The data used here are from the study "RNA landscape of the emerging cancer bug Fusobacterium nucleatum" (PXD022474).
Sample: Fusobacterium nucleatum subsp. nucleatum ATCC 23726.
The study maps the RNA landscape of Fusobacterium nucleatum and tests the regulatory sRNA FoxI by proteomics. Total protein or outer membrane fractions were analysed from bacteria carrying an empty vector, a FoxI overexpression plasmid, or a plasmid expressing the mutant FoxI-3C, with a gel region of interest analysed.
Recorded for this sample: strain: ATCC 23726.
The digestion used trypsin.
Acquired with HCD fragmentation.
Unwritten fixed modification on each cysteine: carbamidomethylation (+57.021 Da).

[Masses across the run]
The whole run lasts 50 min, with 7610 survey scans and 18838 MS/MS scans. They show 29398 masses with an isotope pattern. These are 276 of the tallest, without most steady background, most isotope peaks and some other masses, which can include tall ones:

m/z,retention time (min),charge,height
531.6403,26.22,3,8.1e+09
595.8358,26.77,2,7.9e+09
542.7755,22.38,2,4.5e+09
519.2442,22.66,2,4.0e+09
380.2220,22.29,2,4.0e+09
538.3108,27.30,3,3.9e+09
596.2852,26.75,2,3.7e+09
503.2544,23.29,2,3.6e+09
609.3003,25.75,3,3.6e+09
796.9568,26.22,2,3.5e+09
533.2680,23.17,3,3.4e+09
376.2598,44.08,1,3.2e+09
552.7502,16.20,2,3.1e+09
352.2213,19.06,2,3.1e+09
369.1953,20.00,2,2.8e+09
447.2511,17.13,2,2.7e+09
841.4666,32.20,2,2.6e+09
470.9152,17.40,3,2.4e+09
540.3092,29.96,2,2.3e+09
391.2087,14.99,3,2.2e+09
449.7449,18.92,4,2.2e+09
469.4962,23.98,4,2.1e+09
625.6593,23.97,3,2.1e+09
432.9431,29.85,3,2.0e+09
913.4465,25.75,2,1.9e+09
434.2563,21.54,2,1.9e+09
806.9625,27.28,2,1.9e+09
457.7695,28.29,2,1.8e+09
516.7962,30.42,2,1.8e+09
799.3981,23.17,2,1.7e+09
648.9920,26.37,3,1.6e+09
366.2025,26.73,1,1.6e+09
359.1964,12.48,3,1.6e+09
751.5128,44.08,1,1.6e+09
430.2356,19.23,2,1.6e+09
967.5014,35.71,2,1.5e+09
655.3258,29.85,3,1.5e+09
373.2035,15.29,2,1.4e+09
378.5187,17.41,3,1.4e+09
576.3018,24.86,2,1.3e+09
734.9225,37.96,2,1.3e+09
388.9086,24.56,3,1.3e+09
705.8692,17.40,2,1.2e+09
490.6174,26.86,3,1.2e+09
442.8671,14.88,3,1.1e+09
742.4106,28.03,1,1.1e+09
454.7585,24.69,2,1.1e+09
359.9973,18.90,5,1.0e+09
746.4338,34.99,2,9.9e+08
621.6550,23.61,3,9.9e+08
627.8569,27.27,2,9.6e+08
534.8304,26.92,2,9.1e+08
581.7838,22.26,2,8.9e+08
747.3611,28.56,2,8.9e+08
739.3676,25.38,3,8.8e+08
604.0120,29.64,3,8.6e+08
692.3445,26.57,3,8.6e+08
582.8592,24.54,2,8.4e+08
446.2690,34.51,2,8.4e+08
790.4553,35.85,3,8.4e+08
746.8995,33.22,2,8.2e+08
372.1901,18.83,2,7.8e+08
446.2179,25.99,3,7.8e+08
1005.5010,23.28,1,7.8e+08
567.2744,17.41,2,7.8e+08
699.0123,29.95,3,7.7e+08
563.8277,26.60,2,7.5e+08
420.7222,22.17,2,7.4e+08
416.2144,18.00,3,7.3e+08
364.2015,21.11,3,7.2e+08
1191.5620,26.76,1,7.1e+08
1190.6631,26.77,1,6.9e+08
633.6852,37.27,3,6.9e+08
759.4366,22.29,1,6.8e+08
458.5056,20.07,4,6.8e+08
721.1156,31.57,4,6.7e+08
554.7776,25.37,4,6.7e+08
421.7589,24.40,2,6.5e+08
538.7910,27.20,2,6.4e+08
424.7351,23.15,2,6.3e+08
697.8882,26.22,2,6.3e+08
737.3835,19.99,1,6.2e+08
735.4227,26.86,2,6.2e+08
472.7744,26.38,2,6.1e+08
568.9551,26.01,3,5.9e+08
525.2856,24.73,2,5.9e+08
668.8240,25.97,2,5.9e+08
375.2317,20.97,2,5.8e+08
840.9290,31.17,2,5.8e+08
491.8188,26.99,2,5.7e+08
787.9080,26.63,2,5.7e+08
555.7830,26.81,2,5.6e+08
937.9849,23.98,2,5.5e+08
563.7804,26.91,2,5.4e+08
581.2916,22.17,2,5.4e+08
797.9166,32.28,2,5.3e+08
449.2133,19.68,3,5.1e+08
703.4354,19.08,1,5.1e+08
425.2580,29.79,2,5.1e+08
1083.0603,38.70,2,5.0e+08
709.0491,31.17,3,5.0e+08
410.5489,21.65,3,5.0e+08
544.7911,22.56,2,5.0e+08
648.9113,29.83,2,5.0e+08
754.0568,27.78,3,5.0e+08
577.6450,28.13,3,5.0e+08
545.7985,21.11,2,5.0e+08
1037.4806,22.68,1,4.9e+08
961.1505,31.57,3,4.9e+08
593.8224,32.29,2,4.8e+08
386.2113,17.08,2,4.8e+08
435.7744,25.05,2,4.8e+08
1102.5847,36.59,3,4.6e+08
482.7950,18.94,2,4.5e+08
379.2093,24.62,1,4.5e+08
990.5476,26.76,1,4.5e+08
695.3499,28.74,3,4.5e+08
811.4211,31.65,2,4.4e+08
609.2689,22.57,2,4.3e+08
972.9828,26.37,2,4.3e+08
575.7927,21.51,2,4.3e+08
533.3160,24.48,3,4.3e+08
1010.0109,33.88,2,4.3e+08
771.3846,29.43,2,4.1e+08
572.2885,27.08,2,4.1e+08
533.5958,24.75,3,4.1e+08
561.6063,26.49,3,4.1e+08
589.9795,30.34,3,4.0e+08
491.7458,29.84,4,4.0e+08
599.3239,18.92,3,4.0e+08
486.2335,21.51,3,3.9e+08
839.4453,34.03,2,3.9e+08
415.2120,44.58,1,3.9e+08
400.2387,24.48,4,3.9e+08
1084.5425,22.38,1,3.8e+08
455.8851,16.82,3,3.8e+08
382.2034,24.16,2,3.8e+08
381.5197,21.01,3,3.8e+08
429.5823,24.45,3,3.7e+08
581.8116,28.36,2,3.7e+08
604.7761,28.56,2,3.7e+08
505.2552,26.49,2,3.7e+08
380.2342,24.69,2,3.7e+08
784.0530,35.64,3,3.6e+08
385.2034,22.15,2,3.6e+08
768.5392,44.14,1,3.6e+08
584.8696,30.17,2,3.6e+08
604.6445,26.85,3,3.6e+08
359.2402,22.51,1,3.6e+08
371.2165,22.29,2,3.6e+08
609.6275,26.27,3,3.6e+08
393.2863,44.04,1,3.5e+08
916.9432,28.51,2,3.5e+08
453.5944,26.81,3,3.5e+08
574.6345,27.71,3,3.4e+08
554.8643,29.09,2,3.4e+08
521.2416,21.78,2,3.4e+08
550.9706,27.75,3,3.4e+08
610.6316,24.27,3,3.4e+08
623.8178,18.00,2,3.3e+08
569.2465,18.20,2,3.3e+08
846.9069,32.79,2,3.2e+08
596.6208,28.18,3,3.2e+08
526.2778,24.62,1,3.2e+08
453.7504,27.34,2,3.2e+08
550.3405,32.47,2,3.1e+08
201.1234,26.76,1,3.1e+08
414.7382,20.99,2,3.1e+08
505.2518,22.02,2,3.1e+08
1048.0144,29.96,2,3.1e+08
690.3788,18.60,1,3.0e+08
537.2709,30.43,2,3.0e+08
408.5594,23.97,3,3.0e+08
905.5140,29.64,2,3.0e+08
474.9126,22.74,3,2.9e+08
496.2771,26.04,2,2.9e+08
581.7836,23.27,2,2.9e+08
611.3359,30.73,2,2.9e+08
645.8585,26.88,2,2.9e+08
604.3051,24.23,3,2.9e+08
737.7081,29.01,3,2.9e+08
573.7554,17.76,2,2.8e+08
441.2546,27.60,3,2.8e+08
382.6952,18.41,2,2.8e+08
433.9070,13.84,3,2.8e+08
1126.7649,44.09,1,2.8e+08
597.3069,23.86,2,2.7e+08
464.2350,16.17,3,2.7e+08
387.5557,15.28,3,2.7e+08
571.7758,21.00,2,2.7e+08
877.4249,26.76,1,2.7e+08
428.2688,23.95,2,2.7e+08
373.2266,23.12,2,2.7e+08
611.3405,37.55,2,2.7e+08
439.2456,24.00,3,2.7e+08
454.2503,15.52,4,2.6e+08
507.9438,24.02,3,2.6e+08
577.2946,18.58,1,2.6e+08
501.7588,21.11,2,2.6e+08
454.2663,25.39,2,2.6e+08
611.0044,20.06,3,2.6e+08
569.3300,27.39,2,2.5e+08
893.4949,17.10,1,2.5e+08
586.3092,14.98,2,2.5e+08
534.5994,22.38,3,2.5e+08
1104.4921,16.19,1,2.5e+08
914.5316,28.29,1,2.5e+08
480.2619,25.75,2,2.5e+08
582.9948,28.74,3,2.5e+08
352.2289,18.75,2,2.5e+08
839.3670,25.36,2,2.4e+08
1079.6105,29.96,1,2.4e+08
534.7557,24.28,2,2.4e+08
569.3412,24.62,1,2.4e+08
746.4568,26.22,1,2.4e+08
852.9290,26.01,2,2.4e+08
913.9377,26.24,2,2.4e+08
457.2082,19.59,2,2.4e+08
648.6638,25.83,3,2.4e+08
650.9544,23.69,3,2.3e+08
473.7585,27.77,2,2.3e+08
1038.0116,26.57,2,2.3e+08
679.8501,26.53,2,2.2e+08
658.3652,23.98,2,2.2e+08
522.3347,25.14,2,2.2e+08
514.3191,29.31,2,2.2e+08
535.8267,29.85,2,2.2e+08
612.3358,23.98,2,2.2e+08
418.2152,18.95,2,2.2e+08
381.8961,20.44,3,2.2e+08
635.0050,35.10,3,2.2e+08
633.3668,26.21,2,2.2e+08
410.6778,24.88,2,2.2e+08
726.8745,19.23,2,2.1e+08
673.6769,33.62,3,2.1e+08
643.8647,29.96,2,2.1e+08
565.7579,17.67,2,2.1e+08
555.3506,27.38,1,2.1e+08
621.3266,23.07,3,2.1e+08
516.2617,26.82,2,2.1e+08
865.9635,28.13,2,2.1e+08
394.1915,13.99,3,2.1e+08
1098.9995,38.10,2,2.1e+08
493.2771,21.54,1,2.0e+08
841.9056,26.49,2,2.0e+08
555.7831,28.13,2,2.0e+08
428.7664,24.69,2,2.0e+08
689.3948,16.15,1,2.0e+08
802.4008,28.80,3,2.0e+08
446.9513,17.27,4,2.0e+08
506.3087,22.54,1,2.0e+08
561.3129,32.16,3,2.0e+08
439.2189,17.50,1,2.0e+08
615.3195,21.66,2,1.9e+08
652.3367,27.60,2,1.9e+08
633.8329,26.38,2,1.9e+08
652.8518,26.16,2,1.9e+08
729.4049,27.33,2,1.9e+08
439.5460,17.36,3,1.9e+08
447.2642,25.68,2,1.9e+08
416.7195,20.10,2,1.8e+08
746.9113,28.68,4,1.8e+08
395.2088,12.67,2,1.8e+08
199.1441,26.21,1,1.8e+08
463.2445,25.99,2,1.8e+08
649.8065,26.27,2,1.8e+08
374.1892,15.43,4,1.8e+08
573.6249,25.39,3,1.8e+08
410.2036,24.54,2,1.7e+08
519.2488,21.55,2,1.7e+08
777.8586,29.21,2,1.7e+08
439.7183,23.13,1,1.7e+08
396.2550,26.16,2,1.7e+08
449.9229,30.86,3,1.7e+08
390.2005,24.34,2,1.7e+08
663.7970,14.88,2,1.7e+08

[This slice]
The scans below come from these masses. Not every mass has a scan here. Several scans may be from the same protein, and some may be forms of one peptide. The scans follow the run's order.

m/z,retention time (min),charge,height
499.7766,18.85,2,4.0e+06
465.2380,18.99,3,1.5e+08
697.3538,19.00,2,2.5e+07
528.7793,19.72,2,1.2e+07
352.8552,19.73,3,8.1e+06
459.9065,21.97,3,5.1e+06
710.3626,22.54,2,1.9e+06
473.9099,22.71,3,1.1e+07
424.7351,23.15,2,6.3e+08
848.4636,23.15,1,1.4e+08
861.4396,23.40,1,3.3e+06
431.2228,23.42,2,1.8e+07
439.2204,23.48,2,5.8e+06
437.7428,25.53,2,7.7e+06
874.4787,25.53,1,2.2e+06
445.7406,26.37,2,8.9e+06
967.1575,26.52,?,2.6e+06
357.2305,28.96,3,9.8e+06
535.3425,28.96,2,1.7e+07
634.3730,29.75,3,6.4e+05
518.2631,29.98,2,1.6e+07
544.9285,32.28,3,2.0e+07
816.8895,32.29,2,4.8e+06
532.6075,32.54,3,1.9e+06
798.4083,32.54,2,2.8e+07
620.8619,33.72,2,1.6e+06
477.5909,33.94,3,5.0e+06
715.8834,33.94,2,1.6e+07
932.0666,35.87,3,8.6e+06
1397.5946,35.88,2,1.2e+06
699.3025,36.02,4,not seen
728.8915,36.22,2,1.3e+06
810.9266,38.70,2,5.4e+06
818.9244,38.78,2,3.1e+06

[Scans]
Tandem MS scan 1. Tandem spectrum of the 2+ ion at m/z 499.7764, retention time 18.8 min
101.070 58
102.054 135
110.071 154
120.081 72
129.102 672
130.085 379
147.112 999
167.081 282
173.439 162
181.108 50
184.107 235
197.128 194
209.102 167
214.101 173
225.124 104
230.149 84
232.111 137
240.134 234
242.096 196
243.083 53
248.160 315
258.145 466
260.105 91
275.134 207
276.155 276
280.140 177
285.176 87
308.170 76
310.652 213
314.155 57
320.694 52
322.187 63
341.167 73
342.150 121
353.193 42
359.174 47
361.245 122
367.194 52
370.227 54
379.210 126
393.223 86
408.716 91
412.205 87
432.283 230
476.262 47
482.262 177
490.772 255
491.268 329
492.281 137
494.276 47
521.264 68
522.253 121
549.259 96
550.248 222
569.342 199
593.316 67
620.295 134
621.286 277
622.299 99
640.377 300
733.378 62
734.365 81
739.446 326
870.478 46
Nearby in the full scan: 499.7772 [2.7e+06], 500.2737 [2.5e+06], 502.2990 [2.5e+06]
Fragment matches: 147.112 y1, 248.160 y2, 361.245 y3, 432.283 y4, 569.342 y5, 285.176 y5^2, 640.377 y6, 320.694 y6^2, 739.446 y7, 370.227 y7^2, 870.478 y8, 260.105 b2, 359.174 b3, 129.102 y1-H2O, 130.085 y1-NH3, 230.149 y2-H2O, 242.096 b2-H2O, 243.083 b2-NH3, 341.167 b3-H2O, 342.150 b3-NH3, 412.205 b4-H2O, 549.259 b5-H2O, 550.248 b5-NH3, 275.134 b5-H2O^2, 620.295 b6-H2O, 621.286 b6-NH3, 310.652 b6-H2O^2, 733.378 b7-H2O, 734.365 b7-NH3, 367.194 b7-H2O^2, 101.070 a1, 232.111 a2, 490.772 precursor-H2O^2, 491.268 precursor-NH3^2, 181.108 int(AH-CO), 209.102 int(AH), 280.140 int(AHA), 308.170 int(VAH), 322.187 int(HAL), 379.210 int(VAHA), 393.223 int(AHAL), 110.071 imm. H
Peptide candidates:
1. QMVAHALTK: very high
Source protein: Acyl-CoA dehydrogenase, C-terminal domain protein (acdA, D5REL3)

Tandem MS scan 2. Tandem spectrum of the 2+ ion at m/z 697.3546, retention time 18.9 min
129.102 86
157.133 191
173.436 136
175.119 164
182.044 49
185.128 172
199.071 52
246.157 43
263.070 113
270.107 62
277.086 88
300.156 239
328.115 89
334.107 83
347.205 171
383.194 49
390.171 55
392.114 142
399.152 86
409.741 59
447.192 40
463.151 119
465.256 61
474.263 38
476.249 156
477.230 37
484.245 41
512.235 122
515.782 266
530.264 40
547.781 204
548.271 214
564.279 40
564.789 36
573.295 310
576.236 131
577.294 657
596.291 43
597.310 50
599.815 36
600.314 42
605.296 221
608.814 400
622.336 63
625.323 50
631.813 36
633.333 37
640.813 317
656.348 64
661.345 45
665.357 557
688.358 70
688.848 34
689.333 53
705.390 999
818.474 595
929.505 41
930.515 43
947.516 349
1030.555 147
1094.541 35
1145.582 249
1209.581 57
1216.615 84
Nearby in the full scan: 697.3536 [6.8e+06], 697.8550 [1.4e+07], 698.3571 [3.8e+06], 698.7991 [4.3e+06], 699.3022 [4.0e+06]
Fragment matches: 175.119 y1, 246.157 y2, 347.205 y3, 476.249 y4, 577.294 y5, 705.390 y6, 818.474 y7, 409.741 y7^2, 947.516 y8, 474.263 y8^2, 547.781 y9^2, 1209.581 y10, 605.296 y10^2, 640.813 y11^2, 185.128 b2, 300.156 b3, 447.192 b4, 576.236 b5, 929.505 y8-H2O, 465.256 y8-H2O^2, 1030.555 y9-CH4SO, 515.782 y9-CH4SO^2, 1145.582 y10-CH4SO, 573.295 y10-CH4SO^2, 596.291 y10-H2O^2, 1216.615 y11-CH4SO, 608.814 y11-CH4SO^2, 631.813 y11-H2O^2, 383.194 b4-CH4SO, 512.235 b5-CH4SO, 625.323 b6-CH4SO, 157.133 a2, 665.357 precursor-CH4SO^2, 688.848 precursor-NH3^2, 263.070 int(DM[Oxidation]), 277.086 int(M[Oxidation]E), 334.107 int(ADM[Oxidation]), 390.171 int(M[Oxidation]EI), 392.114 int(DM[Oxidation]E), 463.151 int(ADM[Oxidation]E), 930.515 y8-H2O isotope
Peptide candidates:
1. IADM[Oxidation]EIKTETAR: very high
Source protein: Acyl-CoA dehydrogenase, C-terminal domain protein (acdA, D5REL3)

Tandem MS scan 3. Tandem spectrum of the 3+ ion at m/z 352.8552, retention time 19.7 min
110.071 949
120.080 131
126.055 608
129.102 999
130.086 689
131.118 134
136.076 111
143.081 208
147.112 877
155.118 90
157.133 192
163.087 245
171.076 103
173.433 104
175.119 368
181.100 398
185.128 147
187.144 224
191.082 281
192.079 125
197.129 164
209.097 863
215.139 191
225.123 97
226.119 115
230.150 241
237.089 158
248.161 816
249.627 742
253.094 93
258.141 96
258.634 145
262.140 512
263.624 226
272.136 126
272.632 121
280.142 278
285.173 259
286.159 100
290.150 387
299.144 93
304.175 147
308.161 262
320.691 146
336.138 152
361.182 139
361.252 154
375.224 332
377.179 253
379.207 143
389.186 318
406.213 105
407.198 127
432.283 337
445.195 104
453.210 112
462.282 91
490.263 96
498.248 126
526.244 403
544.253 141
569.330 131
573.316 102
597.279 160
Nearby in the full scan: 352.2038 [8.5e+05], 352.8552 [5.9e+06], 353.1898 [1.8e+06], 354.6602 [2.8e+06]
Relative to scan 1, this peptide measures about 58.01 Da heavier. The peaks in common include that scan's y1, y2, y3, y4, y5, y5^2 and y6^2.
Fragment matches: 147.112 y1, 248.161 y2, 361.252 y3, 432.283 y4, 569.330 y5, 285.173 y5^2, 320.691 y6^2, 171.076 b1, 129.102 y1-H2O, 130.086 y1-NH3, 230.150 y2-H2O, 143.081 a1, 389.186 a3, 280.142 int(AHA), 379.207 int(VAHA), 110.071 imm. H
Peptide candidates:
1. [Acetyl]-QM[Oxidation]VAHALTK: high
Source protein: Acyl-CoA dehydrogenase, C-terminal domain protein (acdA, D5REL3)

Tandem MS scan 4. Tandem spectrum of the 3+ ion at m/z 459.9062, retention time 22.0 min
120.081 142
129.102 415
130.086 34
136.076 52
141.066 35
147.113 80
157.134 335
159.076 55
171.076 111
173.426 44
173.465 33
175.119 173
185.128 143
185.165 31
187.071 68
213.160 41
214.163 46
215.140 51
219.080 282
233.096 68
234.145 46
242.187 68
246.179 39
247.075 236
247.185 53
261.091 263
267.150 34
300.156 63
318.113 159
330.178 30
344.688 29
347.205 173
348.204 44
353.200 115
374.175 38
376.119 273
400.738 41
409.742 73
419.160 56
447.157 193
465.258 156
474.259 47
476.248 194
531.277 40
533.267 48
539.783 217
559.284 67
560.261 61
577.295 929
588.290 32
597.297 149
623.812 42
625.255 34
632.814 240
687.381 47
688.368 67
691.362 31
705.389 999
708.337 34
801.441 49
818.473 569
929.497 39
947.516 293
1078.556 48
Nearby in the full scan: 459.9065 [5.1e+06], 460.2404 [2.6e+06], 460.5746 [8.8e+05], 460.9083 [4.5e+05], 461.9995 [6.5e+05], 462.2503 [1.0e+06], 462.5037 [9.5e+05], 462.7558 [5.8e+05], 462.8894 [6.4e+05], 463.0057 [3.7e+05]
Against scan 2, this peptide measures about 16.00 Da lighter. Recurring here: scan 2's y3, y4, y5, y6, y7, y7^2, y8 and y8^2. Shifted by that mass, divided by the ion's charge: scan 2's y9^2 to 539.783, y10^2 to 597.297, y11^2 to 632.814.
Fragment matches: 175.119 y1, 347.205 y3, 476.248 y4, 577.295 y5, 705.389 y6, 353.200 y6^2, 818.473 y7, 409.742 y7^2, 947.516 y8, 474.259 y8^2, 1078.556 y9, 539.783 y9^2, 597.297 y10^2, 632.814 y11^2, 185.128 b2, 300.156 b3, 330.178 y3-NH3, 559.284 y5-H2O, 687.381 y6-H2O, 688.368 y6-NH3, 344.688 y6-NH3^2, 801.441 y7-NH3, 400.738 y7-H2O^2, 465.258 y8-H2O^2, 588.290 y10-H2O^2, 623.812 y11-H2O^2, 157.134 a2, 159.076 int(AD-CO), 187.071 int(AD), 219.080 int(DM-CO), 233.096 int(ME-CO), 242.187 int(IK), 247.075 int(DM), 261.091 int(ME), 318.113 int(ADM), 374.175 int(MEI), 376.119 int(DME), 447.157 int(ADME)
Peptide candidates:
1. IADMEIKTETAR: very high
Source protein: Acyl-CoA dehydrogenase, C-terminal domain protein (acdA, D5REL3)

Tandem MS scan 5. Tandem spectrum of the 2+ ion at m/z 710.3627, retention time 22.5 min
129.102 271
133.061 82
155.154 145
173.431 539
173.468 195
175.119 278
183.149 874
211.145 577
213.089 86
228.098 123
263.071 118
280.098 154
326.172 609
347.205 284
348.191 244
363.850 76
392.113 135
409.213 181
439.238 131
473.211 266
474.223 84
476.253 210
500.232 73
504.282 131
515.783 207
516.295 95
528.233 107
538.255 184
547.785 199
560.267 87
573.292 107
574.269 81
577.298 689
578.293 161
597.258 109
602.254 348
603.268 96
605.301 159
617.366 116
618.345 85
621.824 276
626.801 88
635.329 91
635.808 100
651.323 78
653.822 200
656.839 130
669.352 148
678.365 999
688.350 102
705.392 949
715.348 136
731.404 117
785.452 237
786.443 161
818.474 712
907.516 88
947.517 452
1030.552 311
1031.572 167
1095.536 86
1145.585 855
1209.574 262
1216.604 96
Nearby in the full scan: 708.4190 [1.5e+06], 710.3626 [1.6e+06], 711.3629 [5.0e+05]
Relative to scan 2, the neutral mass is about 26.02 Da heavier. Recurring here: scan 2's y4, y5, y6, y7, y8, y9^2, y10 and y10^2. Shifted by that mass: scan 2's b2 to 211.145, b3 to 326.172, b4 to 473.211, b5 to 602.254.
Fragment matches: 175.119 y1, 347.205 y3, 476.253 y4, 577.298 y5, 705.392 y6, 818.474 y7, 947.517 y8, 547.785 y9^2, 1209.574 y10, 605.301 y10^2, 211.145 b2, 326.172 b3, 473.211 b4, 602.254 b5, 560.267 y5-NH3, 688.350 y6-NH3, 1030.552 y9-CH4SO, 515.783 y9-CH4SO^2, 1145.585 y10-CH4SO, 573.292 y10-CH4SO^2, 409.213 b4-CH4SO, 538.255 b5-CH4SO, 183.149 a2, 678.365 precursor-CH4SO^2, 263.071 int(DM[Oxidation]), 392.113 int(DM[Oxidation]E)
Peptide candidates:
1. [Delta:H(2)C(2)]-IADM[Oxidation]EIKTETAR: moderate
Source protein: Acyl-CoA dehydrogenase, C-terminal domain protein (acdA, D5REL3), if the peptide is right

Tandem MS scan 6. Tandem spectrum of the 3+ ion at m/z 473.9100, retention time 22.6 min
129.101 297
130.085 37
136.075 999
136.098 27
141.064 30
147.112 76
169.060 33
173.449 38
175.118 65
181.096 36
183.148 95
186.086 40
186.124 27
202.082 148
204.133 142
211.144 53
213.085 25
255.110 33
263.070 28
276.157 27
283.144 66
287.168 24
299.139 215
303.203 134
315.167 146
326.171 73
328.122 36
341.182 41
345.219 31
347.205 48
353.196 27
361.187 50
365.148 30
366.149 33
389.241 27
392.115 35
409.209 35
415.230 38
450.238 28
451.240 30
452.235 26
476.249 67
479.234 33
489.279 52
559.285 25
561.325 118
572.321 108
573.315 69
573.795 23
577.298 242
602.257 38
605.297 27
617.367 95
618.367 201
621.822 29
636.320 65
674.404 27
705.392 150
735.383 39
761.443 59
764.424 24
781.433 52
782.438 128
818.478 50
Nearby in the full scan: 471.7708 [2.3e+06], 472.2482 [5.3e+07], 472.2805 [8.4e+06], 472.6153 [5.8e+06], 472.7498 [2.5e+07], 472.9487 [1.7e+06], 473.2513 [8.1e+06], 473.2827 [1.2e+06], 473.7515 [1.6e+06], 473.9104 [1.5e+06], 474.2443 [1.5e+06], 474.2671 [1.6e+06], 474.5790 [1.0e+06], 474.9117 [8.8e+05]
Relative to scan 2, the neutral mass is about 26.01 Da heavier. Shared peaks include scan 2's y1, y3, y4, y5, y6, y7 and y10^2. Shifted by that mass: that scan's b2 to 211.144, b3 to 326.171, b5 to 602.257.
Fragment matches: 175.118 y1, 347.205 y3, 476.249 y4, 577.298 y5, 705.392 y6, 353.196 y6^2, 818.478 y7, 605.297 y10^2, 211.144 b2, 326.171 b3, 602.257 b5, 559.285 y5-H2O, 409.209 b4-CH4SO, 183.148 a2
Peptide candidates:
1. [Delta:H(2)C(2)]-IADM[Oxidation]EIKTETAR: high
Source protein: Acyl-CoA dehydrogenase, C-terminal domain protein (acdA, D5REL3)

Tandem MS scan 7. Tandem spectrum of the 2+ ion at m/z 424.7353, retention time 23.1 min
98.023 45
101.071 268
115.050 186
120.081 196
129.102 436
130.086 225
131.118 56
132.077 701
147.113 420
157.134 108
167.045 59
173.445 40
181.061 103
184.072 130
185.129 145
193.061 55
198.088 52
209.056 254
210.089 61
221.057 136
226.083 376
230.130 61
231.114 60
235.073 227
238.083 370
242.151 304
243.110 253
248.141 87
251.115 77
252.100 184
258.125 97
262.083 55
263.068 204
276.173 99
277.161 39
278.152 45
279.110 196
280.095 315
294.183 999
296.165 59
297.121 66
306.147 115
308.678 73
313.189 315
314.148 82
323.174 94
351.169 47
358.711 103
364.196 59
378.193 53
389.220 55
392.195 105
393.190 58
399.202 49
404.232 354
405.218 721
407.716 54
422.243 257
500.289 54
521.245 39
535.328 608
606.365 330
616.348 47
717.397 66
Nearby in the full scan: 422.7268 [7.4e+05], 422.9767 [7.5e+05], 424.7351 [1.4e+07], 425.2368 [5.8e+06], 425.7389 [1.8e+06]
Fragment matches: 147.113 y1, 294.183 y2, 422.243 y3, 535.328 y4, 606.365 y5, 243.110 b2, 314.148 b3, 129.102 y1-H2O, 130.086 y1-NH3, 276.173 y2-H2O, 404.232 y3-H2O, 405.218 y3-NH3, 717.397 y6-NH3, 226.083 b2-NH3, 297.121 b3-NH3, 313.189 int(QAL), 389.220 int(LQF), 101.071 imm. Q, 120.081 imm. F
Peptide candidates:
1. NQALQFK: very high
Source protein: Acyl-CoA dehydrogenase, C-terminal domain protein (acdA, D5REL3)

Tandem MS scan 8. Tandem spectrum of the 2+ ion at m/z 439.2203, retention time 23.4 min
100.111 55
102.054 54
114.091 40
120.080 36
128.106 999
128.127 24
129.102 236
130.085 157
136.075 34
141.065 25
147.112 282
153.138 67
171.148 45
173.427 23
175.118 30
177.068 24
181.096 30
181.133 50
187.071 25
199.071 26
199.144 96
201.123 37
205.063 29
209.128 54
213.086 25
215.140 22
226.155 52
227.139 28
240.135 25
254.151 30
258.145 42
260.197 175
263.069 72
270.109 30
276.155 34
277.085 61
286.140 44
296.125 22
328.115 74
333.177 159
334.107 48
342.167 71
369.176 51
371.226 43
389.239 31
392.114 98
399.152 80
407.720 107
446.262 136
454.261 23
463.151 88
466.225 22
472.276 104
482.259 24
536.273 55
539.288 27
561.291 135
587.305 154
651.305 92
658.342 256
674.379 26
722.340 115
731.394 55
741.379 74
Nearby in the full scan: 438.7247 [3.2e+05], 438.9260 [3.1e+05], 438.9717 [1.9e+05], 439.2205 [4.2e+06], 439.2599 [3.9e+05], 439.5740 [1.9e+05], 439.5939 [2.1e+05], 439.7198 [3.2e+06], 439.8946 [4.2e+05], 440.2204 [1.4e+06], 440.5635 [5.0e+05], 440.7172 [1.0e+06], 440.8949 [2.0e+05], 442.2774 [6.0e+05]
Fragment matches: 147.112 y1, 260.197 y2, 389.239 y3, 536.273 y4, 651.305 y5, 722.340 y6, 227.139 b2, 342.167 b3, 129.102 y1-H2O, 130.085 y1-NH3, 371.226 y3-H2O, 472.276 y4-CH4SO, 587.305 y5-CH4SO, 658.342 y6-CH4SO, 209.128 b2-H2O, 128.106 a1, 199.144 a2, 187.071 int(AD), 263.069 int(DM[Oxidation]), 277.085 int(M[Oxidation]E), 334.107 int(ADM[Oxidation]), 392.114 int(DM[Oxidation]E), 463.151 int(ADM[Oxidation]E), 102.054 imm. E
Peptide candidates:
1. [Acetyl]-IADM[Oxidation]EIK: high
Source protein: Acyl-CoA dehydrogenase, C-terminal domain protein (acdA, D5REL3)

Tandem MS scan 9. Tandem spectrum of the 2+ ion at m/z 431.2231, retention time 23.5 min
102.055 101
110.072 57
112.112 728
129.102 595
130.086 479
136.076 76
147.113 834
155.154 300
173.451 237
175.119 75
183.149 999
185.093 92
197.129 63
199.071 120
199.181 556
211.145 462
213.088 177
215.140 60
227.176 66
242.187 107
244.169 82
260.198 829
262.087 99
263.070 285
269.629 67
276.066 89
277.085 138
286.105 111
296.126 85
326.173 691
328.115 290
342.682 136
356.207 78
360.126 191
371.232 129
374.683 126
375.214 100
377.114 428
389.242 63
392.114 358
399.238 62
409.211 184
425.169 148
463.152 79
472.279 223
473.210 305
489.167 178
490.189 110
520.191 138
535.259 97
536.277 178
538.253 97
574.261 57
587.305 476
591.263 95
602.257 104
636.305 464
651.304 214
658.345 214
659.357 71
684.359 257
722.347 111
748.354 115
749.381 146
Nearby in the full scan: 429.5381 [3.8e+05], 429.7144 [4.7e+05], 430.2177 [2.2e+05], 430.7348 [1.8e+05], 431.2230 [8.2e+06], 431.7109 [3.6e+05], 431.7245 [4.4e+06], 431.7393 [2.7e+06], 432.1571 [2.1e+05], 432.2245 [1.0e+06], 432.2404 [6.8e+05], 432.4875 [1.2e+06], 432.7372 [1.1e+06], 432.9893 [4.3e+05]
Compared with scan 6, this peptide measures about 558.28 Da lighter. Recurring here: scan 6's b2, b3 and b5. Shifted by that mass: scan 6's y6 to 147.113 (y1 here), y7 to 260.198 (y2 here).
Fragment matches: 147.113 y1, 260.198 y2, 389.242 y3, 536.277 y4, 651.304 y5, 722.347 y6, 211.145 b2, 326.173 b3, 473.210 b4, 602.257 b5, 129.102 y1-H2O, 130.086 y1-NH3, 242.187 y2-H2O, 371.232 y3-H2O, 472.279 y4-CH4SO, 587.305 y5-CH4SO, 658.345 y6-CH4SO, 409.211 b4-CH4SO, 538.253 b5-CH4SO, 112.112 a1, 183.149 a2, 263.070 int(DM[Oxidation]), 277.085 int(M[Oxidation]E), 392.114 int(DM[Oxidation]E), 463.152 int(ADM[Oxidation]E), 102.055 imm. E
Peptide candidates:
1. [Delta:H(2)C(2)]-IADM[Oxidation]EIK: high
Source protein: Acyl-CoA dehydrogenase, C-terminal domain protein (acdA, D5REL3)

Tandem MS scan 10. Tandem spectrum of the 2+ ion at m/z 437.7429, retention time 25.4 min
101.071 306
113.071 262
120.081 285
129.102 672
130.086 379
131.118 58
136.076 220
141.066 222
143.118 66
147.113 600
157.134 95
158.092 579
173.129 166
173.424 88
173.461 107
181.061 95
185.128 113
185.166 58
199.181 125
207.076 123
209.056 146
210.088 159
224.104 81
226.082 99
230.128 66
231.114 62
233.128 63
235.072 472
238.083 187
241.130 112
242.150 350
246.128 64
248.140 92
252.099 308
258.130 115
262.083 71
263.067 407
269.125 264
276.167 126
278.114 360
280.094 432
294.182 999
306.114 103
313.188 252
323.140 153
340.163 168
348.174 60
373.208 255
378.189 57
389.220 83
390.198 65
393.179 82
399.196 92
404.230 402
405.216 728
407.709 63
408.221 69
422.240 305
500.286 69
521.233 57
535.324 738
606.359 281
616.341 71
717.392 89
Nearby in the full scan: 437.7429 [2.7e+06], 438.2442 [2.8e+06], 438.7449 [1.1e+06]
Relative to scan 7, this peptide measures about 26.02 Da heavier. Shared peaks include that scan's y1, y2, y3, y4 and y5. Moved by the same mass: that scan's b2 to 269.125, b3 to 340.163.
Fragment matches: 147.113 y1, 294.182 y2, 422.240 y3, 535.324 y4, 606.359 y5, 141.066 b1, 269.125 b2, 340.163 b3, 129.102 y1-H2O, 130.086 y1-NH3, 404.230 y3-H2O, 405.216 y3-NH3, 717.392 y6-NH3, 252.099 b2-NH3, 113.071 a1, 241.130 a2, 157.134 int(AL-CO), 185.128 int(AL), 242.150 int(LQ), 313.188 int(QAL), 389.220 int(LQF), 101.071 imm. Q, 120.081 imm. F
Peptide candidates:
1. [Delta:H(2)C(2)]-NQALQFK: high
Source protein: Acyl-CoA dehydrogenase, C-terminal domain protein (acdA, D5REL3)

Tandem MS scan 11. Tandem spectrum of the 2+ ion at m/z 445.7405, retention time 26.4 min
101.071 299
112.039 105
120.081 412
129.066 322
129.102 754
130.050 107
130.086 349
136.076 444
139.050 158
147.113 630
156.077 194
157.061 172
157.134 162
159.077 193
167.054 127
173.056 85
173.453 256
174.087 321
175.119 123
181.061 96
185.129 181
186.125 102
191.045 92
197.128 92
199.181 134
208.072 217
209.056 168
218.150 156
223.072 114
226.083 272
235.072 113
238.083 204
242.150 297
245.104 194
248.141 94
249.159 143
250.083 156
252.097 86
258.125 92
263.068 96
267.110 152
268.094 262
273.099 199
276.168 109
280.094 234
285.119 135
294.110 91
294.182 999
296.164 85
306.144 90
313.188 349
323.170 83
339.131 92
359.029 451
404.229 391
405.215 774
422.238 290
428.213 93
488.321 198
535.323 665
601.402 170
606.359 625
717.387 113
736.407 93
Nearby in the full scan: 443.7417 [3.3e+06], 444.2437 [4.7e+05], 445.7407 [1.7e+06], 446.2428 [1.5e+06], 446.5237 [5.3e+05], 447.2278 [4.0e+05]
Against scan 7, this peptide measures about 42.01 Da heavier. Recurring here: that scan's y1, y2, y3, y4 and y5. Moved by the same mass: that scan's b2 to 285.119.
Fragment matches: 147.113 y1, 294.182 y2, 422.238 y3, 535.323 y4, 606.359 y5, 157.061 b1, 285.119 b2, 129.102 y1-H2O, 130.086 y1-NH3, 276.168 y2-H2O, 404.229 y3-H2O, 405.215 y3-NH3, 717.387 y6-NH3, 267.110 b2-H2O, 268.094 b2-NH3, 339.131 b3-NH3, 129.066 a1, 313.188 int(QAL), 101.071 imm. Q, 120.081 imm. F
Peptide candidates:
1. [Acetyl]-NQALQFK: high
Source protein: Acyl-CoA dehydrogenase, C-terminal domain protein (acdA, D5REL3)

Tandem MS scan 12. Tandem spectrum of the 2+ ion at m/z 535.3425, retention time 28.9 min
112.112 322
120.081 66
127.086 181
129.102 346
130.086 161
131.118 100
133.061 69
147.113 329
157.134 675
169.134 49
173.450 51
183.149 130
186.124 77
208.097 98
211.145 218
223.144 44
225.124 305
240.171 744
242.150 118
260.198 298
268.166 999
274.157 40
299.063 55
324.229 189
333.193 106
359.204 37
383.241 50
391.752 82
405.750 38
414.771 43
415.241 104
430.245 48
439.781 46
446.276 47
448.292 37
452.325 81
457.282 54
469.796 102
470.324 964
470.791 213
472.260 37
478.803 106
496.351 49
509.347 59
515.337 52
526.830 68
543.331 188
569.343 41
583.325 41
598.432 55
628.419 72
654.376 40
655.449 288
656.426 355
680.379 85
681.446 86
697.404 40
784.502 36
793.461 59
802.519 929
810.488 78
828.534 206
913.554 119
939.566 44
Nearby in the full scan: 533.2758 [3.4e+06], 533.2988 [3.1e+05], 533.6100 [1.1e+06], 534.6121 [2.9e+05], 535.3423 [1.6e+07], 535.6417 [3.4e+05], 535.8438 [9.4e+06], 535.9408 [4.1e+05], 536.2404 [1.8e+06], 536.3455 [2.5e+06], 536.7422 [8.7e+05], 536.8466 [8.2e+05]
Fragment matches: -
Peptide candidates: not identified

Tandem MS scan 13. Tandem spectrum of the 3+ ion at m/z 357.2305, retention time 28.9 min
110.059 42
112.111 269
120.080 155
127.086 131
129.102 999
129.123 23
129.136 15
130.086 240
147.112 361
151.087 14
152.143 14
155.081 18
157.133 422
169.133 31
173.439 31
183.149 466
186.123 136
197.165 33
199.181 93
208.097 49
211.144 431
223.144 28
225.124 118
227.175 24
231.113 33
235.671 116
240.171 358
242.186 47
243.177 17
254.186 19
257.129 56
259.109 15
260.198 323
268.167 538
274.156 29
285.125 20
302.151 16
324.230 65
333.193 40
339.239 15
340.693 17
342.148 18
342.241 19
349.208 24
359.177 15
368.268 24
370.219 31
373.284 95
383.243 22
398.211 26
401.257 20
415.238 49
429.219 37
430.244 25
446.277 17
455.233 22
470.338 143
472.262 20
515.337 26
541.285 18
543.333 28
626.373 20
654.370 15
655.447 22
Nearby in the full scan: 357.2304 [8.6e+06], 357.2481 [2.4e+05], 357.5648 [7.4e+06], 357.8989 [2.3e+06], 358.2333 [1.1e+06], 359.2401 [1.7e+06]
Fragment matches: 147.112 y1, 260.198 y2, 373.284 y3, 470.338 y4, 235.671 y4^2, 655.447 y6, 268.167 b2, 415.238 b3, 472.262 b4, 349.208 b6^2, 129.102 y1-H2O, 130.086 y1-NH3, 242.186 y2-H2O, 398.211 b3-NH3, 455.233 b4-NH3, 340.693 b6-NH3^2, 112.111 a1, 240.171 a2, 183.149 int(PI-CO), 186.123 int(GK), 199.181 int(II-CO), 211.144 int(PI), 227.175 int(II), 324.230 int(PII), 333.193 int(FGK), 339.239 int(KPI), 430.244 int(FGKP), 120.080 imm. F
Peptide candidates:
1. [Delta:H(2)C(2)]-IQFGKPIIK: high
Source protein: Acyl-CoA dehydrogenase, C-terminal domain protein (acdA, D5REL3)

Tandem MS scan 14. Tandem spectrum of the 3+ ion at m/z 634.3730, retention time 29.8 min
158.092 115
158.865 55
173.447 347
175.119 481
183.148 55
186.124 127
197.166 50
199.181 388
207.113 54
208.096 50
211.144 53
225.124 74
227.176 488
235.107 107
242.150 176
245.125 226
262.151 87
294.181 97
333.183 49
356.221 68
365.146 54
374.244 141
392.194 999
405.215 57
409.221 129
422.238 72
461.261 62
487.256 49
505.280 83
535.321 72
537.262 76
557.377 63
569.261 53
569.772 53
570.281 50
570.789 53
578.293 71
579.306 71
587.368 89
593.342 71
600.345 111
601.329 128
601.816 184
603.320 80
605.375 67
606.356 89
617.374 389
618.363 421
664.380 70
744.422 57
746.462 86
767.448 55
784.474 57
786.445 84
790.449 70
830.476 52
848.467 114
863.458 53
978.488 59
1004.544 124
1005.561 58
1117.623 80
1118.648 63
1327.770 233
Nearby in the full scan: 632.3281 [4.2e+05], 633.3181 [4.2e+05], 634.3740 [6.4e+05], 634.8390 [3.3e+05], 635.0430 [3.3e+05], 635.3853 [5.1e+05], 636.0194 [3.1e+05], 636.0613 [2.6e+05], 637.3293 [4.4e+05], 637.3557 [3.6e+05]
Compared with scan 7, the neutral mass is about 1052.64 Da heavier. The peaks in common include scan 7's y2, y3, y4 and y5.
Fragment matches: 294.181 y2, 422.238 y3, 535.321 y4, 606.356 y5, 848.467 y7, 1004.544 y8, 1117.623 y9, 1327.770 y11, 664.380 y11^2, 830.476 y14^2, 242.150 b2, 784.474 b7, 405.215 y3-NH3, 225.124 b2-NH3, 767.448 b7-NH3
Peptide candidates:
1. IQFGKPIIK[Formyl]NQALQFK: high
Source protein: Acyl-CoA dehydrogenase, C-terminal domain protein (acdA, D5REL3)

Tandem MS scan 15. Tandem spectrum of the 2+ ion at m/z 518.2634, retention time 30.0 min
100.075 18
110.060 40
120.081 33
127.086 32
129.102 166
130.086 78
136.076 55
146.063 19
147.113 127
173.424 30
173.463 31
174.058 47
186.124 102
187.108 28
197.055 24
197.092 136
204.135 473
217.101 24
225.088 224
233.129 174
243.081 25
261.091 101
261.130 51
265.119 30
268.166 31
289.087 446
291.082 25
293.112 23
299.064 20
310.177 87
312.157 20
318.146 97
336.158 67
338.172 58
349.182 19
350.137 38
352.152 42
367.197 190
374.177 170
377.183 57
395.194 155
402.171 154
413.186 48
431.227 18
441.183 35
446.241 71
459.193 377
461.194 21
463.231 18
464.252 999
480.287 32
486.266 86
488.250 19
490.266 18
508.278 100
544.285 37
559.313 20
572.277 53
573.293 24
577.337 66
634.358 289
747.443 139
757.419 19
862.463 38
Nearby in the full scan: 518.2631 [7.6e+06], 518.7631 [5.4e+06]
Fragment matches: 147.113 y1, 204.135 y2, 367.197 y3, 464.252 y4, 577.337 y5, 634.358 y6, 747.443 y7, 862.463 y8, 174.058 b1, 289.087 b2, 402.171 b3, 459.193 b4, 572.277 b5, 129.102 y1-H2O, 130.086 y1-NH3, 186.124 y2-H2O, 187.108 y2-NH3, 446.241 y4-H2O, 225.088 b2-CH4SO, 338.172 b3-CH4SO, 395.194 b4-CH4SO, 441.183 b4-H2O, 508.278 b5-CH4SO, 146.063 a1, 261.091 a2, 374.177 a3, 544.285 a5, 486.266 precursor-CH4SO^2, 268.166 int(GLP), 318.146 int(PYG), 431.227 int(GLPY), 136.076 imm. Y
Peptide candidates:
1. [Delta:H(2)C(2)]-M[Oxidation]DLGLPYGK: high
Source protein: Acyl-CoA dehydrogenase, C-terminal domain protein (acdA, D5REL3)

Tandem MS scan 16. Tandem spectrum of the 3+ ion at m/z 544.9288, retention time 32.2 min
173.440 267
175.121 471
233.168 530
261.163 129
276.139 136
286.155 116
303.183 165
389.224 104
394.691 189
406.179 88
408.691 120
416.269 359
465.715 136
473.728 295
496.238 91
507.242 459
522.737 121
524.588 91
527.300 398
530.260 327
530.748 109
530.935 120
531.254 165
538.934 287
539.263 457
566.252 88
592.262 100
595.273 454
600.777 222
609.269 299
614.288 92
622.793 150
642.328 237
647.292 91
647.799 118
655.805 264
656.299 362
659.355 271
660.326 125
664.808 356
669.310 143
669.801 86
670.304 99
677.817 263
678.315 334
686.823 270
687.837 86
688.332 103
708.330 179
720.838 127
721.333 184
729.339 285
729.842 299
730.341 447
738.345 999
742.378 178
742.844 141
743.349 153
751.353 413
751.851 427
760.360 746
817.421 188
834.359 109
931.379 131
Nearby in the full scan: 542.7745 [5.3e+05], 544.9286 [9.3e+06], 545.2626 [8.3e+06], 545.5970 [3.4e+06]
Fragment matches: 175.121 y1, 303.183 y2, 416.269 y3, 659.355 y5, 817.421 y7, 566.252 y9^2, 622.793 y10^2, 686.823 y11^2, 760.360 y12^2, 507.242 y12^3, 261.163 b2, 389.224 b3, 286.155 y2-NH3, 527.300 y4-H2O, 642.328 y5-NH3, 614.288 y10-NH3^2, 677.817 y11-H2O^2, 678.315 y11-NH3^2, 751.353 y12-H2O^2, 751.851 y12-NH3^2, 233.168 a2, 538.934 precursor-H2O^3, 539.263 precursor-NH3^3
Peptide candidates:
1. IFQIFEGTNEIQR with a calcium ion in place of two protons (+37.947 Da); the site is not settled: high
Source protein: Acyl-CoA dehydrogenase, C-terminal domain protein (acdA, D5REL3)

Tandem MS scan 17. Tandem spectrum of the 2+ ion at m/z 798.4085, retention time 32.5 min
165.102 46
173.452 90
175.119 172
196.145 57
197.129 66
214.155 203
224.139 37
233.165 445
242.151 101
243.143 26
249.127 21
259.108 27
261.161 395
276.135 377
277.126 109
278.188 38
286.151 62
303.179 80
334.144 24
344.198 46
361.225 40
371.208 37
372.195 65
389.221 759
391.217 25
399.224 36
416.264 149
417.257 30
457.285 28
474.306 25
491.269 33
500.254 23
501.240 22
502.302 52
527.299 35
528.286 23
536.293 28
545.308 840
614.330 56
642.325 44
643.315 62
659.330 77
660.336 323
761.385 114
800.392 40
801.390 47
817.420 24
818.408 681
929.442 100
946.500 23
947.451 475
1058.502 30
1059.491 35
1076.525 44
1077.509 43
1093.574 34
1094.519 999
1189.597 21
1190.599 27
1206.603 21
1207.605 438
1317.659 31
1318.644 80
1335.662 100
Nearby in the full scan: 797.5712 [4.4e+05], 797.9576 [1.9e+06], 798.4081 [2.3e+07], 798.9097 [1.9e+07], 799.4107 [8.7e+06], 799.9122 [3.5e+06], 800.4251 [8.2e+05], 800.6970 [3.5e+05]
Relative to scan 16, this peptide measures about 36.96 Da lighter. The peaks in common include that scan's b2, b3, y1, y2 and y3.
Fragment matches: 175.119 y1, 303.179 y2, 416.264 y3, 545.308 y4, 660.336 y5, 761.385 y6, 818.408 y7, 947.451 y8, 1094.519 y9, 1207.605 y10, 1335.662 y11, 261.161 b2, 389.221 b3, 502.302 b4, 286.151 y2-NH3, 527.299 y4-H2O, 528.286 y4-NH3, 642.325 y5-H2O, 643.315 y5-NH3, 800.392 y7-H2O, 929.442 y8-H2O, 1189.597 y10-H2O, 1317.659 y11-H2O, 1318.644 y11-NH3, 659.330 y11-H2O^2, 371.208 b3-H2O, 372.195 b3-NH3, 233.165 a2, 361.225 a3, 214.155 int(QI-CO), 242.151 int(QI), 276.135 int(FQ), 334.144 int(FEG), 536.293 int(FQIF), 1190.599 y10-H2O isotope
Peptide candidates:
1. IFQIFEGTN[Deamidated]EIQR: very high
Source protein: Acyl-CoA dehydrogenase, C-terminal domain protein (acdA, D5REL3)

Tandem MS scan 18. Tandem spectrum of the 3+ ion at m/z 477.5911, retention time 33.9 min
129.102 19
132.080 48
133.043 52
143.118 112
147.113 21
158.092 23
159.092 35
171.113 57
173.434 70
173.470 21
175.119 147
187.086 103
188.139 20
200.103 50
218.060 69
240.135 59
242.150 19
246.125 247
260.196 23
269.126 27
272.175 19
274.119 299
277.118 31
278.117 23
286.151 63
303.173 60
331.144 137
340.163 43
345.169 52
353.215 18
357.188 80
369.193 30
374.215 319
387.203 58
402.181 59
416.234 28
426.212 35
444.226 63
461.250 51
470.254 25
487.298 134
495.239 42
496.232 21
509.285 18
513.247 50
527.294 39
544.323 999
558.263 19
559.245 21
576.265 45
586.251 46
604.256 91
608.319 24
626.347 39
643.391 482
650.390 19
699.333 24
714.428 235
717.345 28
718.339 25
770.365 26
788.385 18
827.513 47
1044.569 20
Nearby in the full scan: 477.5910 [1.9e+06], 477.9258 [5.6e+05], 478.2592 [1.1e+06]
Fragment matches: 175.119 y1, 374.215 y3, 487.298 y4, 544.323 y5, 643.391 y6, 714.428 y7, 827.513 y8, 1044.569 y10, 274.119 b2, 387.203 b3, 444.226 b4, 604.256 b5, 717.345 b6, 788.385 b7, 158.092 y1-NH3, 286.151 y2-NH3, 357.188 y3-NH3, 527.294 y5-NH3, 369.193 b3-H2O, 426.212 b4-H2O, 586.251 b5-H2O, 699.333 b6-H2O, 770.365 b7-H2O, 246.125 a2, 416.234 a4, 576.265 a5, 143.118 int(IG-CO), 171.113 int(IG), 200.103 int(AQ), 218.060 int(GC), 242.150 int(GIA), 331.144 int(IGC), 402.181 int(GCIA), 133.043 imm. C(cam), 159.092 imm. W
Peptide candidates:
1. SWIGCIAVGIAQR: very high
Source protein: Acyl-CoA dehydrogenase, C-terminal domain protein (acdA, D5REL3)

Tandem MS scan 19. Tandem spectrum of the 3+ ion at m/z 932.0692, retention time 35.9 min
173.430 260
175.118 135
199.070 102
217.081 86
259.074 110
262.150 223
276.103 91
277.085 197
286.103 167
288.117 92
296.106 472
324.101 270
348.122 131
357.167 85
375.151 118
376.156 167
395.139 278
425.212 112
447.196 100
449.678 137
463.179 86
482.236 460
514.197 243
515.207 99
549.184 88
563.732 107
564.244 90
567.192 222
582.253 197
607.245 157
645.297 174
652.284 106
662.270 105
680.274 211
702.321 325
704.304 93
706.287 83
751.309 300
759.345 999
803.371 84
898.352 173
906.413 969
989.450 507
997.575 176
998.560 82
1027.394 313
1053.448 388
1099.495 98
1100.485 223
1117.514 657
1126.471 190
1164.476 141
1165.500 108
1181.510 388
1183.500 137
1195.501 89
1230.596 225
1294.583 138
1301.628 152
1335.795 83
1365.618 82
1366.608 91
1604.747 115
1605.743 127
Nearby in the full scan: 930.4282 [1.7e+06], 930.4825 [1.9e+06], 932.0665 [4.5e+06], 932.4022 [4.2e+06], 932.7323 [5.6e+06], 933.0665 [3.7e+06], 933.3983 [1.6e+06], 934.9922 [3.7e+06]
Fragment matches: 175.118 y1, 262.150 y2, 425.212 y3, 482.236 y4, 645.297 y5, 702.321 y6, 759.345 y7, 906.413 y8, 1053.448 y9, 1181.510 y10, 1294.583 y11, 1365.618 y12, 324.101 b2, 395.139 b3, 567.192 b5, 680.274 b6, 751.309 b7, 898.352 b8, 1027.394 b9, 1126.471 b10, 989.450 y9-CH4SO, 1117.514 y10-CH4SO, 1164.476 y10-NH3, 582.253 y10-H2O^2, 1230.596 y11-CH4SO, 1301.628 y12-CH4SO, 1604.747 y15-CH4SO, 549.184 b5-H2O, 662.270 b6-H2O, 296.106 a2, 199.070 int(SE-H2O), 217.081 int(SE), 259.074 int(M[Oxidation]E-H2O), 276.103 int(QM[Oxidation]), 277.085 int(M[Oxidation]E), 288.117 int(SEA), 348.122 int(AM[Oxidation]E), 375.151 int(SSEA), 376.156 int(M[Oxidation]EV), 1605.743 y15-CH4SO isotope
Peptide candidates:
1. CYAGDIAM[Oxidation]EVSSEAIQM[Oxidation]FGGYGYSR: very high
Source protein: Acyl-CoA dehydrogenase, C-terminal domain protein (acdA, D5REL3)

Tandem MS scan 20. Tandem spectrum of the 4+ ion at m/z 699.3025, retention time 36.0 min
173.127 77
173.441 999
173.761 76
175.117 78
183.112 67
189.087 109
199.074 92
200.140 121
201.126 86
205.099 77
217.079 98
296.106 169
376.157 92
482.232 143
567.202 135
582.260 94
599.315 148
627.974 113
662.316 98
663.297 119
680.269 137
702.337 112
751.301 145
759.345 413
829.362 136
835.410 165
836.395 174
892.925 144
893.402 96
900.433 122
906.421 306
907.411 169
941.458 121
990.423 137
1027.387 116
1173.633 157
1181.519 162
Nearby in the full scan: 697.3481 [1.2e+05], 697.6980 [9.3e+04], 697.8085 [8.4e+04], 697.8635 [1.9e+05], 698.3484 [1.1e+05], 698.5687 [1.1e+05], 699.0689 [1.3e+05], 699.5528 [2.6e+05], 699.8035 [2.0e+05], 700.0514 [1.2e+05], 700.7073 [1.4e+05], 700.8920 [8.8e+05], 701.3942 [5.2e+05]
Same neutral mass as scan 19, in a different charge state and at about the same time. Shared peaks include scan 19's b6, b7, b9, y1, y4, y7, y8 and y10.
Fragment matches: 175.117 y1, 482.232 y4, 759.345 y7, 906.421 y8, 1181.519 y10, 680.269 b6, 751.301 b7, 1027.387 b9, 582.260 y10-H2O^2, 296.106 a2
Peptide candidates:
1. CYAGDIAM[Oxidation]EVSSEAIQM[Oxidation]FGGYGYSR: high
Source protein: Acyl-CoA dehydrogenase, C-terminal domain protein (acdA, D5REL3)

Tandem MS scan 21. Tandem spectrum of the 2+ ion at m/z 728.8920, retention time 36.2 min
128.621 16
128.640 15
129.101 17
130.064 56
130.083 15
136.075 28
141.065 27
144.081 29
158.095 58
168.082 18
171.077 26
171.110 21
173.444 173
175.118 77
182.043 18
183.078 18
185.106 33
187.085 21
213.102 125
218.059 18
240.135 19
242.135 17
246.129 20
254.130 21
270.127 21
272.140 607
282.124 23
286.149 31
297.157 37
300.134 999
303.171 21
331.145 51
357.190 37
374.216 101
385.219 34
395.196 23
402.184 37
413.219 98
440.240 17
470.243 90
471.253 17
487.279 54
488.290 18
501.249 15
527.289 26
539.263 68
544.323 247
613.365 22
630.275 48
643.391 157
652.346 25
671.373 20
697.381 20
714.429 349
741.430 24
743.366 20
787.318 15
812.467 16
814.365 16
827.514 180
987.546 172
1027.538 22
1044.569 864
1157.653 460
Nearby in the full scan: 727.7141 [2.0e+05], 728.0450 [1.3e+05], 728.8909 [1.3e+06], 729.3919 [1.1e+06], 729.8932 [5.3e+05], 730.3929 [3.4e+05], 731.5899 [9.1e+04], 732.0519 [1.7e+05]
Compared with scan 18, this peptide measures about 26.02 Da heavier. The peaks in common include scan 18's y1, y3, y5, y6, y7, y8 and y10. Moved by the same mass: that scan's b2 to 300.134, b3 to 413.219, b4 to 470.243, b5 to 630.275, b6 to 743.366.
Fragment matches: 175.118 y1, 374.216 y3, 544.323 y5, 643.391 y6, 714.429 y7, 827.514 y8, 987.546 y9, 1044.569 y10, 1157.653 y11, 300.134 b2, 413.219 b3, 470.243 b4, 630.275 b5, 743.366 b6, 158.095 y1-NH3, 286.149 y2-NH3, 357.190 y3-NH3, 1027.538 y10-NH3, 282.124 b2-H2O, 272.140 a2, 218.059 int(GC), 331.145 int(IGC), 402.184 int(GCIA)
Peptide candidates:
1. [Delta:H(2)C(2)]-SWIGCIAVGIAQR: moderate
Source protein: Acyl-CoA dehydrogenase, C-terminal domain protein (acdA, D5REL3), if the peptide is right

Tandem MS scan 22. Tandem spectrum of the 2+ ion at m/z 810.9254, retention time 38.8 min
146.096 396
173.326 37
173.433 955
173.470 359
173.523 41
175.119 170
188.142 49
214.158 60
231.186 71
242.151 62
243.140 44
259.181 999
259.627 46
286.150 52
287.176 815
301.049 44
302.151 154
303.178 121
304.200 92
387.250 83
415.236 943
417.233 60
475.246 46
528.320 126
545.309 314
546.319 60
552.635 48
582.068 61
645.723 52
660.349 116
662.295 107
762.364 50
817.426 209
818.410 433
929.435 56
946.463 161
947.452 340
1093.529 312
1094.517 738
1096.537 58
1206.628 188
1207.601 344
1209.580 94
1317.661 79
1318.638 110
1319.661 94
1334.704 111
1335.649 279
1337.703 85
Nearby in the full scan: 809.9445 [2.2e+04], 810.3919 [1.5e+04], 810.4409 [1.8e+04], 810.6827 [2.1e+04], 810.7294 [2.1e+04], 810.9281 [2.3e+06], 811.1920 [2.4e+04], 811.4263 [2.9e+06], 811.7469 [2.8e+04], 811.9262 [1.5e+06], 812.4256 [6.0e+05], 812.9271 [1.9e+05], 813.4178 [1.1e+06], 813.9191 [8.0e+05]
Against scan 16, the neutral mass is about 11.93 Da lighter. Recurring here: that scan's y1, y2 and y7.
Fragment matches: 175.119 y1, 303.178 y2, 545.309 y4, 817.426 y7, 946.463 y8, 1093.529 y9, 1206.628 y10, 287.176 b2, 415.236 b3, 528.320 b4, 286.150 y2-NH3, 929.435 y8-NH3, 1317.661 y11-NH3, 259.181 a2, 242.151 int(QI)
Peptide candidates:
1. [Delta:H(2)C(2)]-IFQIFEGTNEIQR: high
Source protein: Acyl-CoA dehydrogenase, C-terminal domain protein (acdA, D5REL3)

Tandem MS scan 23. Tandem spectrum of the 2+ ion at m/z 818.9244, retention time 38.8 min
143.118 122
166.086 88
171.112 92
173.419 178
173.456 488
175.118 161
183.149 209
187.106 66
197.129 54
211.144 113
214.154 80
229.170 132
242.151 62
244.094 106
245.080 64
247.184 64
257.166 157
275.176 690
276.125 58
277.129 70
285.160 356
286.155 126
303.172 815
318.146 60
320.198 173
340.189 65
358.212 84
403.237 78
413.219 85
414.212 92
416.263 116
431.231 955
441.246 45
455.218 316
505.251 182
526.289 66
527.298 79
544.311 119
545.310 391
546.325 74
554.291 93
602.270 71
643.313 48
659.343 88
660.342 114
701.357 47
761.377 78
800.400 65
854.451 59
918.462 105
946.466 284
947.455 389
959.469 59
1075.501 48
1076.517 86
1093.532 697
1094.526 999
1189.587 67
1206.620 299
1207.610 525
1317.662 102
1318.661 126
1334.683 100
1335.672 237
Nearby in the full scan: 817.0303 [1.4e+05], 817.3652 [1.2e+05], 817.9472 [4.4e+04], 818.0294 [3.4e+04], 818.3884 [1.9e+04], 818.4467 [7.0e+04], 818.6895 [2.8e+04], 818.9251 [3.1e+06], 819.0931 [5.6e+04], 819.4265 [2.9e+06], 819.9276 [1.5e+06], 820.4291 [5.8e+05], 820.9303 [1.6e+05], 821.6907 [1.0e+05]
Against scan 16, this peptide measures about 4.07 Da heavier. The peaks in common include that scan's y1, y3 and y5.
Fragment matches: 175.118 y1, 416.263 y3, 545.310 y4, 659.343 y5, 946.466 y8, 1093.532 y9, 1206.620 y10, 303.172 b2, 431.231 b3, 544.311 b4, 1334.683 b11, 286.155 y2-NH3, 527.298 y4-H2O, 800.400 y7-NH3, 1076.517 y9-NH3, 1189.587 y10-NH3, 285.160 b2-H2O, 413.219 b3-H2O, 1075.501 b9-NH3, 1317.662 b11-NH3, 275.176 a2, 403.237 a3, 214.154 int(QI-CO), 242.151 int(QI), 244.094 int(NE), 1318.661 b11-NH3 isotope
Peptide candidates:
1. [Acetyl]-IFQIFEGTNEIQR: moderate
Source protein: Acyl-CoA dehydrogenase, C-terminal domain protein (acdA, D5REL3), if the peptide is right

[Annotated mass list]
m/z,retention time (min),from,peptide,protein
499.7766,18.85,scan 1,QMVAHALTK,acdA
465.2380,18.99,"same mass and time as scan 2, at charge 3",IADM[Oxidation]EIKTETAR,acdA
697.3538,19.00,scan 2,IADM[Oxidation]EIKTETAR,acdA
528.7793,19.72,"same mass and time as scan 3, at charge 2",[Acetyl]-QM[Oxidation]VAHALTK,acdA
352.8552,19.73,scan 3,[Acetyl]-QM[Oxidation]VAHALTK,acdA
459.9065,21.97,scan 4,IADMEIKTETAR,acdA
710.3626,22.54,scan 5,[Delta:H(2)C(2)]-IADM[Oxidation]EIKTETAR (uncertain),"acdA, if the peptide is right"
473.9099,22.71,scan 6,[Delta:H(2)C(2)]-IADM[Oxidation]EIKTETAR,acdA
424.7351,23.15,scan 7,NQALQFK,acdA
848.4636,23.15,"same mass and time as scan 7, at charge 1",NQALQFK,acdA
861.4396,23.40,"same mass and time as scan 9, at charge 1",[Delta:H(2)C(2)]-IADM[Oxidation]EIK,acdA
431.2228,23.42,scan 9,[Delta:H(2)C(2)]-IADM[Oxidation]EIK,acdA
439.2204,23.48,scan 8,[Acetyl]-IADM[Oxidation]EIK,acdA
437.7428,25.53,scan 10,[Delta:H(2)C(2)]-NQALQFK,acdA
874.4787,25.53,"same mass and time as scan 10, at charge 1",[Delta:H(2)C(2)]-NQALQFK,acdA
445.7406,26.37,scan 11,[Acetyl]-NQALQFK,acdA
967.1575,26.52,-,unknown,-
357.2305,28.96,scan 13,[Delta:H(2)C(2)]-IQFGKPIIK,acdA
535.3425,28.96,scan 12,unknown,-
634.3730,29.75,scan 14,IQFGKPIIK[Formyl]NQALQFK,acdA
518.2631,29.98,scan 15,[Delta:H(2)C(2)]-M[Oxidation]DLGLPYGK,acdA
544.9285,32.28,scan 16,IFQIFEGTNEIQR with a calcium ion in place of two protons (+37.947 Da); the site is not settled,acdA
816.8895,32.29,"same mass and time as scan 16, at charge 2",IFQIFEGTNEIQR with a calcium ion in place of two protons (+37.947 Da); the site is not settled,acdA
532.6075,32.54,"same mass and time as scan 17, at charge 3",IFQIFEGTN[Deamidated]EIQR,acdA
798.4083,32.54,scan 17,IFQIFEGTN[Deamidated]EIQR,acdA
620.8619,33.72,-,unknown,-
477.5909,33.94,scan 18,SWIGCIAVGIAQR,acdA
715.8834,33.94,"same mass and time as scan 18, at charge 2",SWIGCIAVGIAQR,acdA
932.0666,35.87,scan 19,CYAGDIAM[Oxidation]EVSSEAIQM[Oxidation]FGGYGYSR,acdA
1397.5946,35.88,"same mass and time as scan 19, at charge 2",CYAGDIAM[Oxidation]EVSSEAIQM[Oxidation]FGGYGYSR,acdA
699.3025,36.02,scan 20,CYAGDIAM[Oxidation]EVSSEAIQM[Oxidation]FGGYGYSR,acdA
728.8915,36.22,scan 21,[Delta:H(2)C(2)]-SWIGCIAVGIAQR (uncertain),"acdA, if the peptide is right"
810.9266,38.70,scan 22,[Delta:H(2)C(2)]-IFQIFEGTNEIQR,acdA
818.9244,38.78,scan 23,[Acetyl]-IFQIFEGTNEIQR (uncertain),"acdA, if the peptide is right"

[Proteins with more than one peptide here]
- Scans 1, 2, 3, 4, 6, 7, 8, 9, 10, 11, 13, 14, 15, 16, 17, 18, 19, 20 and 22: 10 peptides of Acyl-CoA dehydrogenase, C-terminal domain protein (acdA, D5REL3). These scans cover residues 242-254, 267-312, 319-343 and 356-368 of its 378 residues. Scans 5, 21 and 23 may belong here too.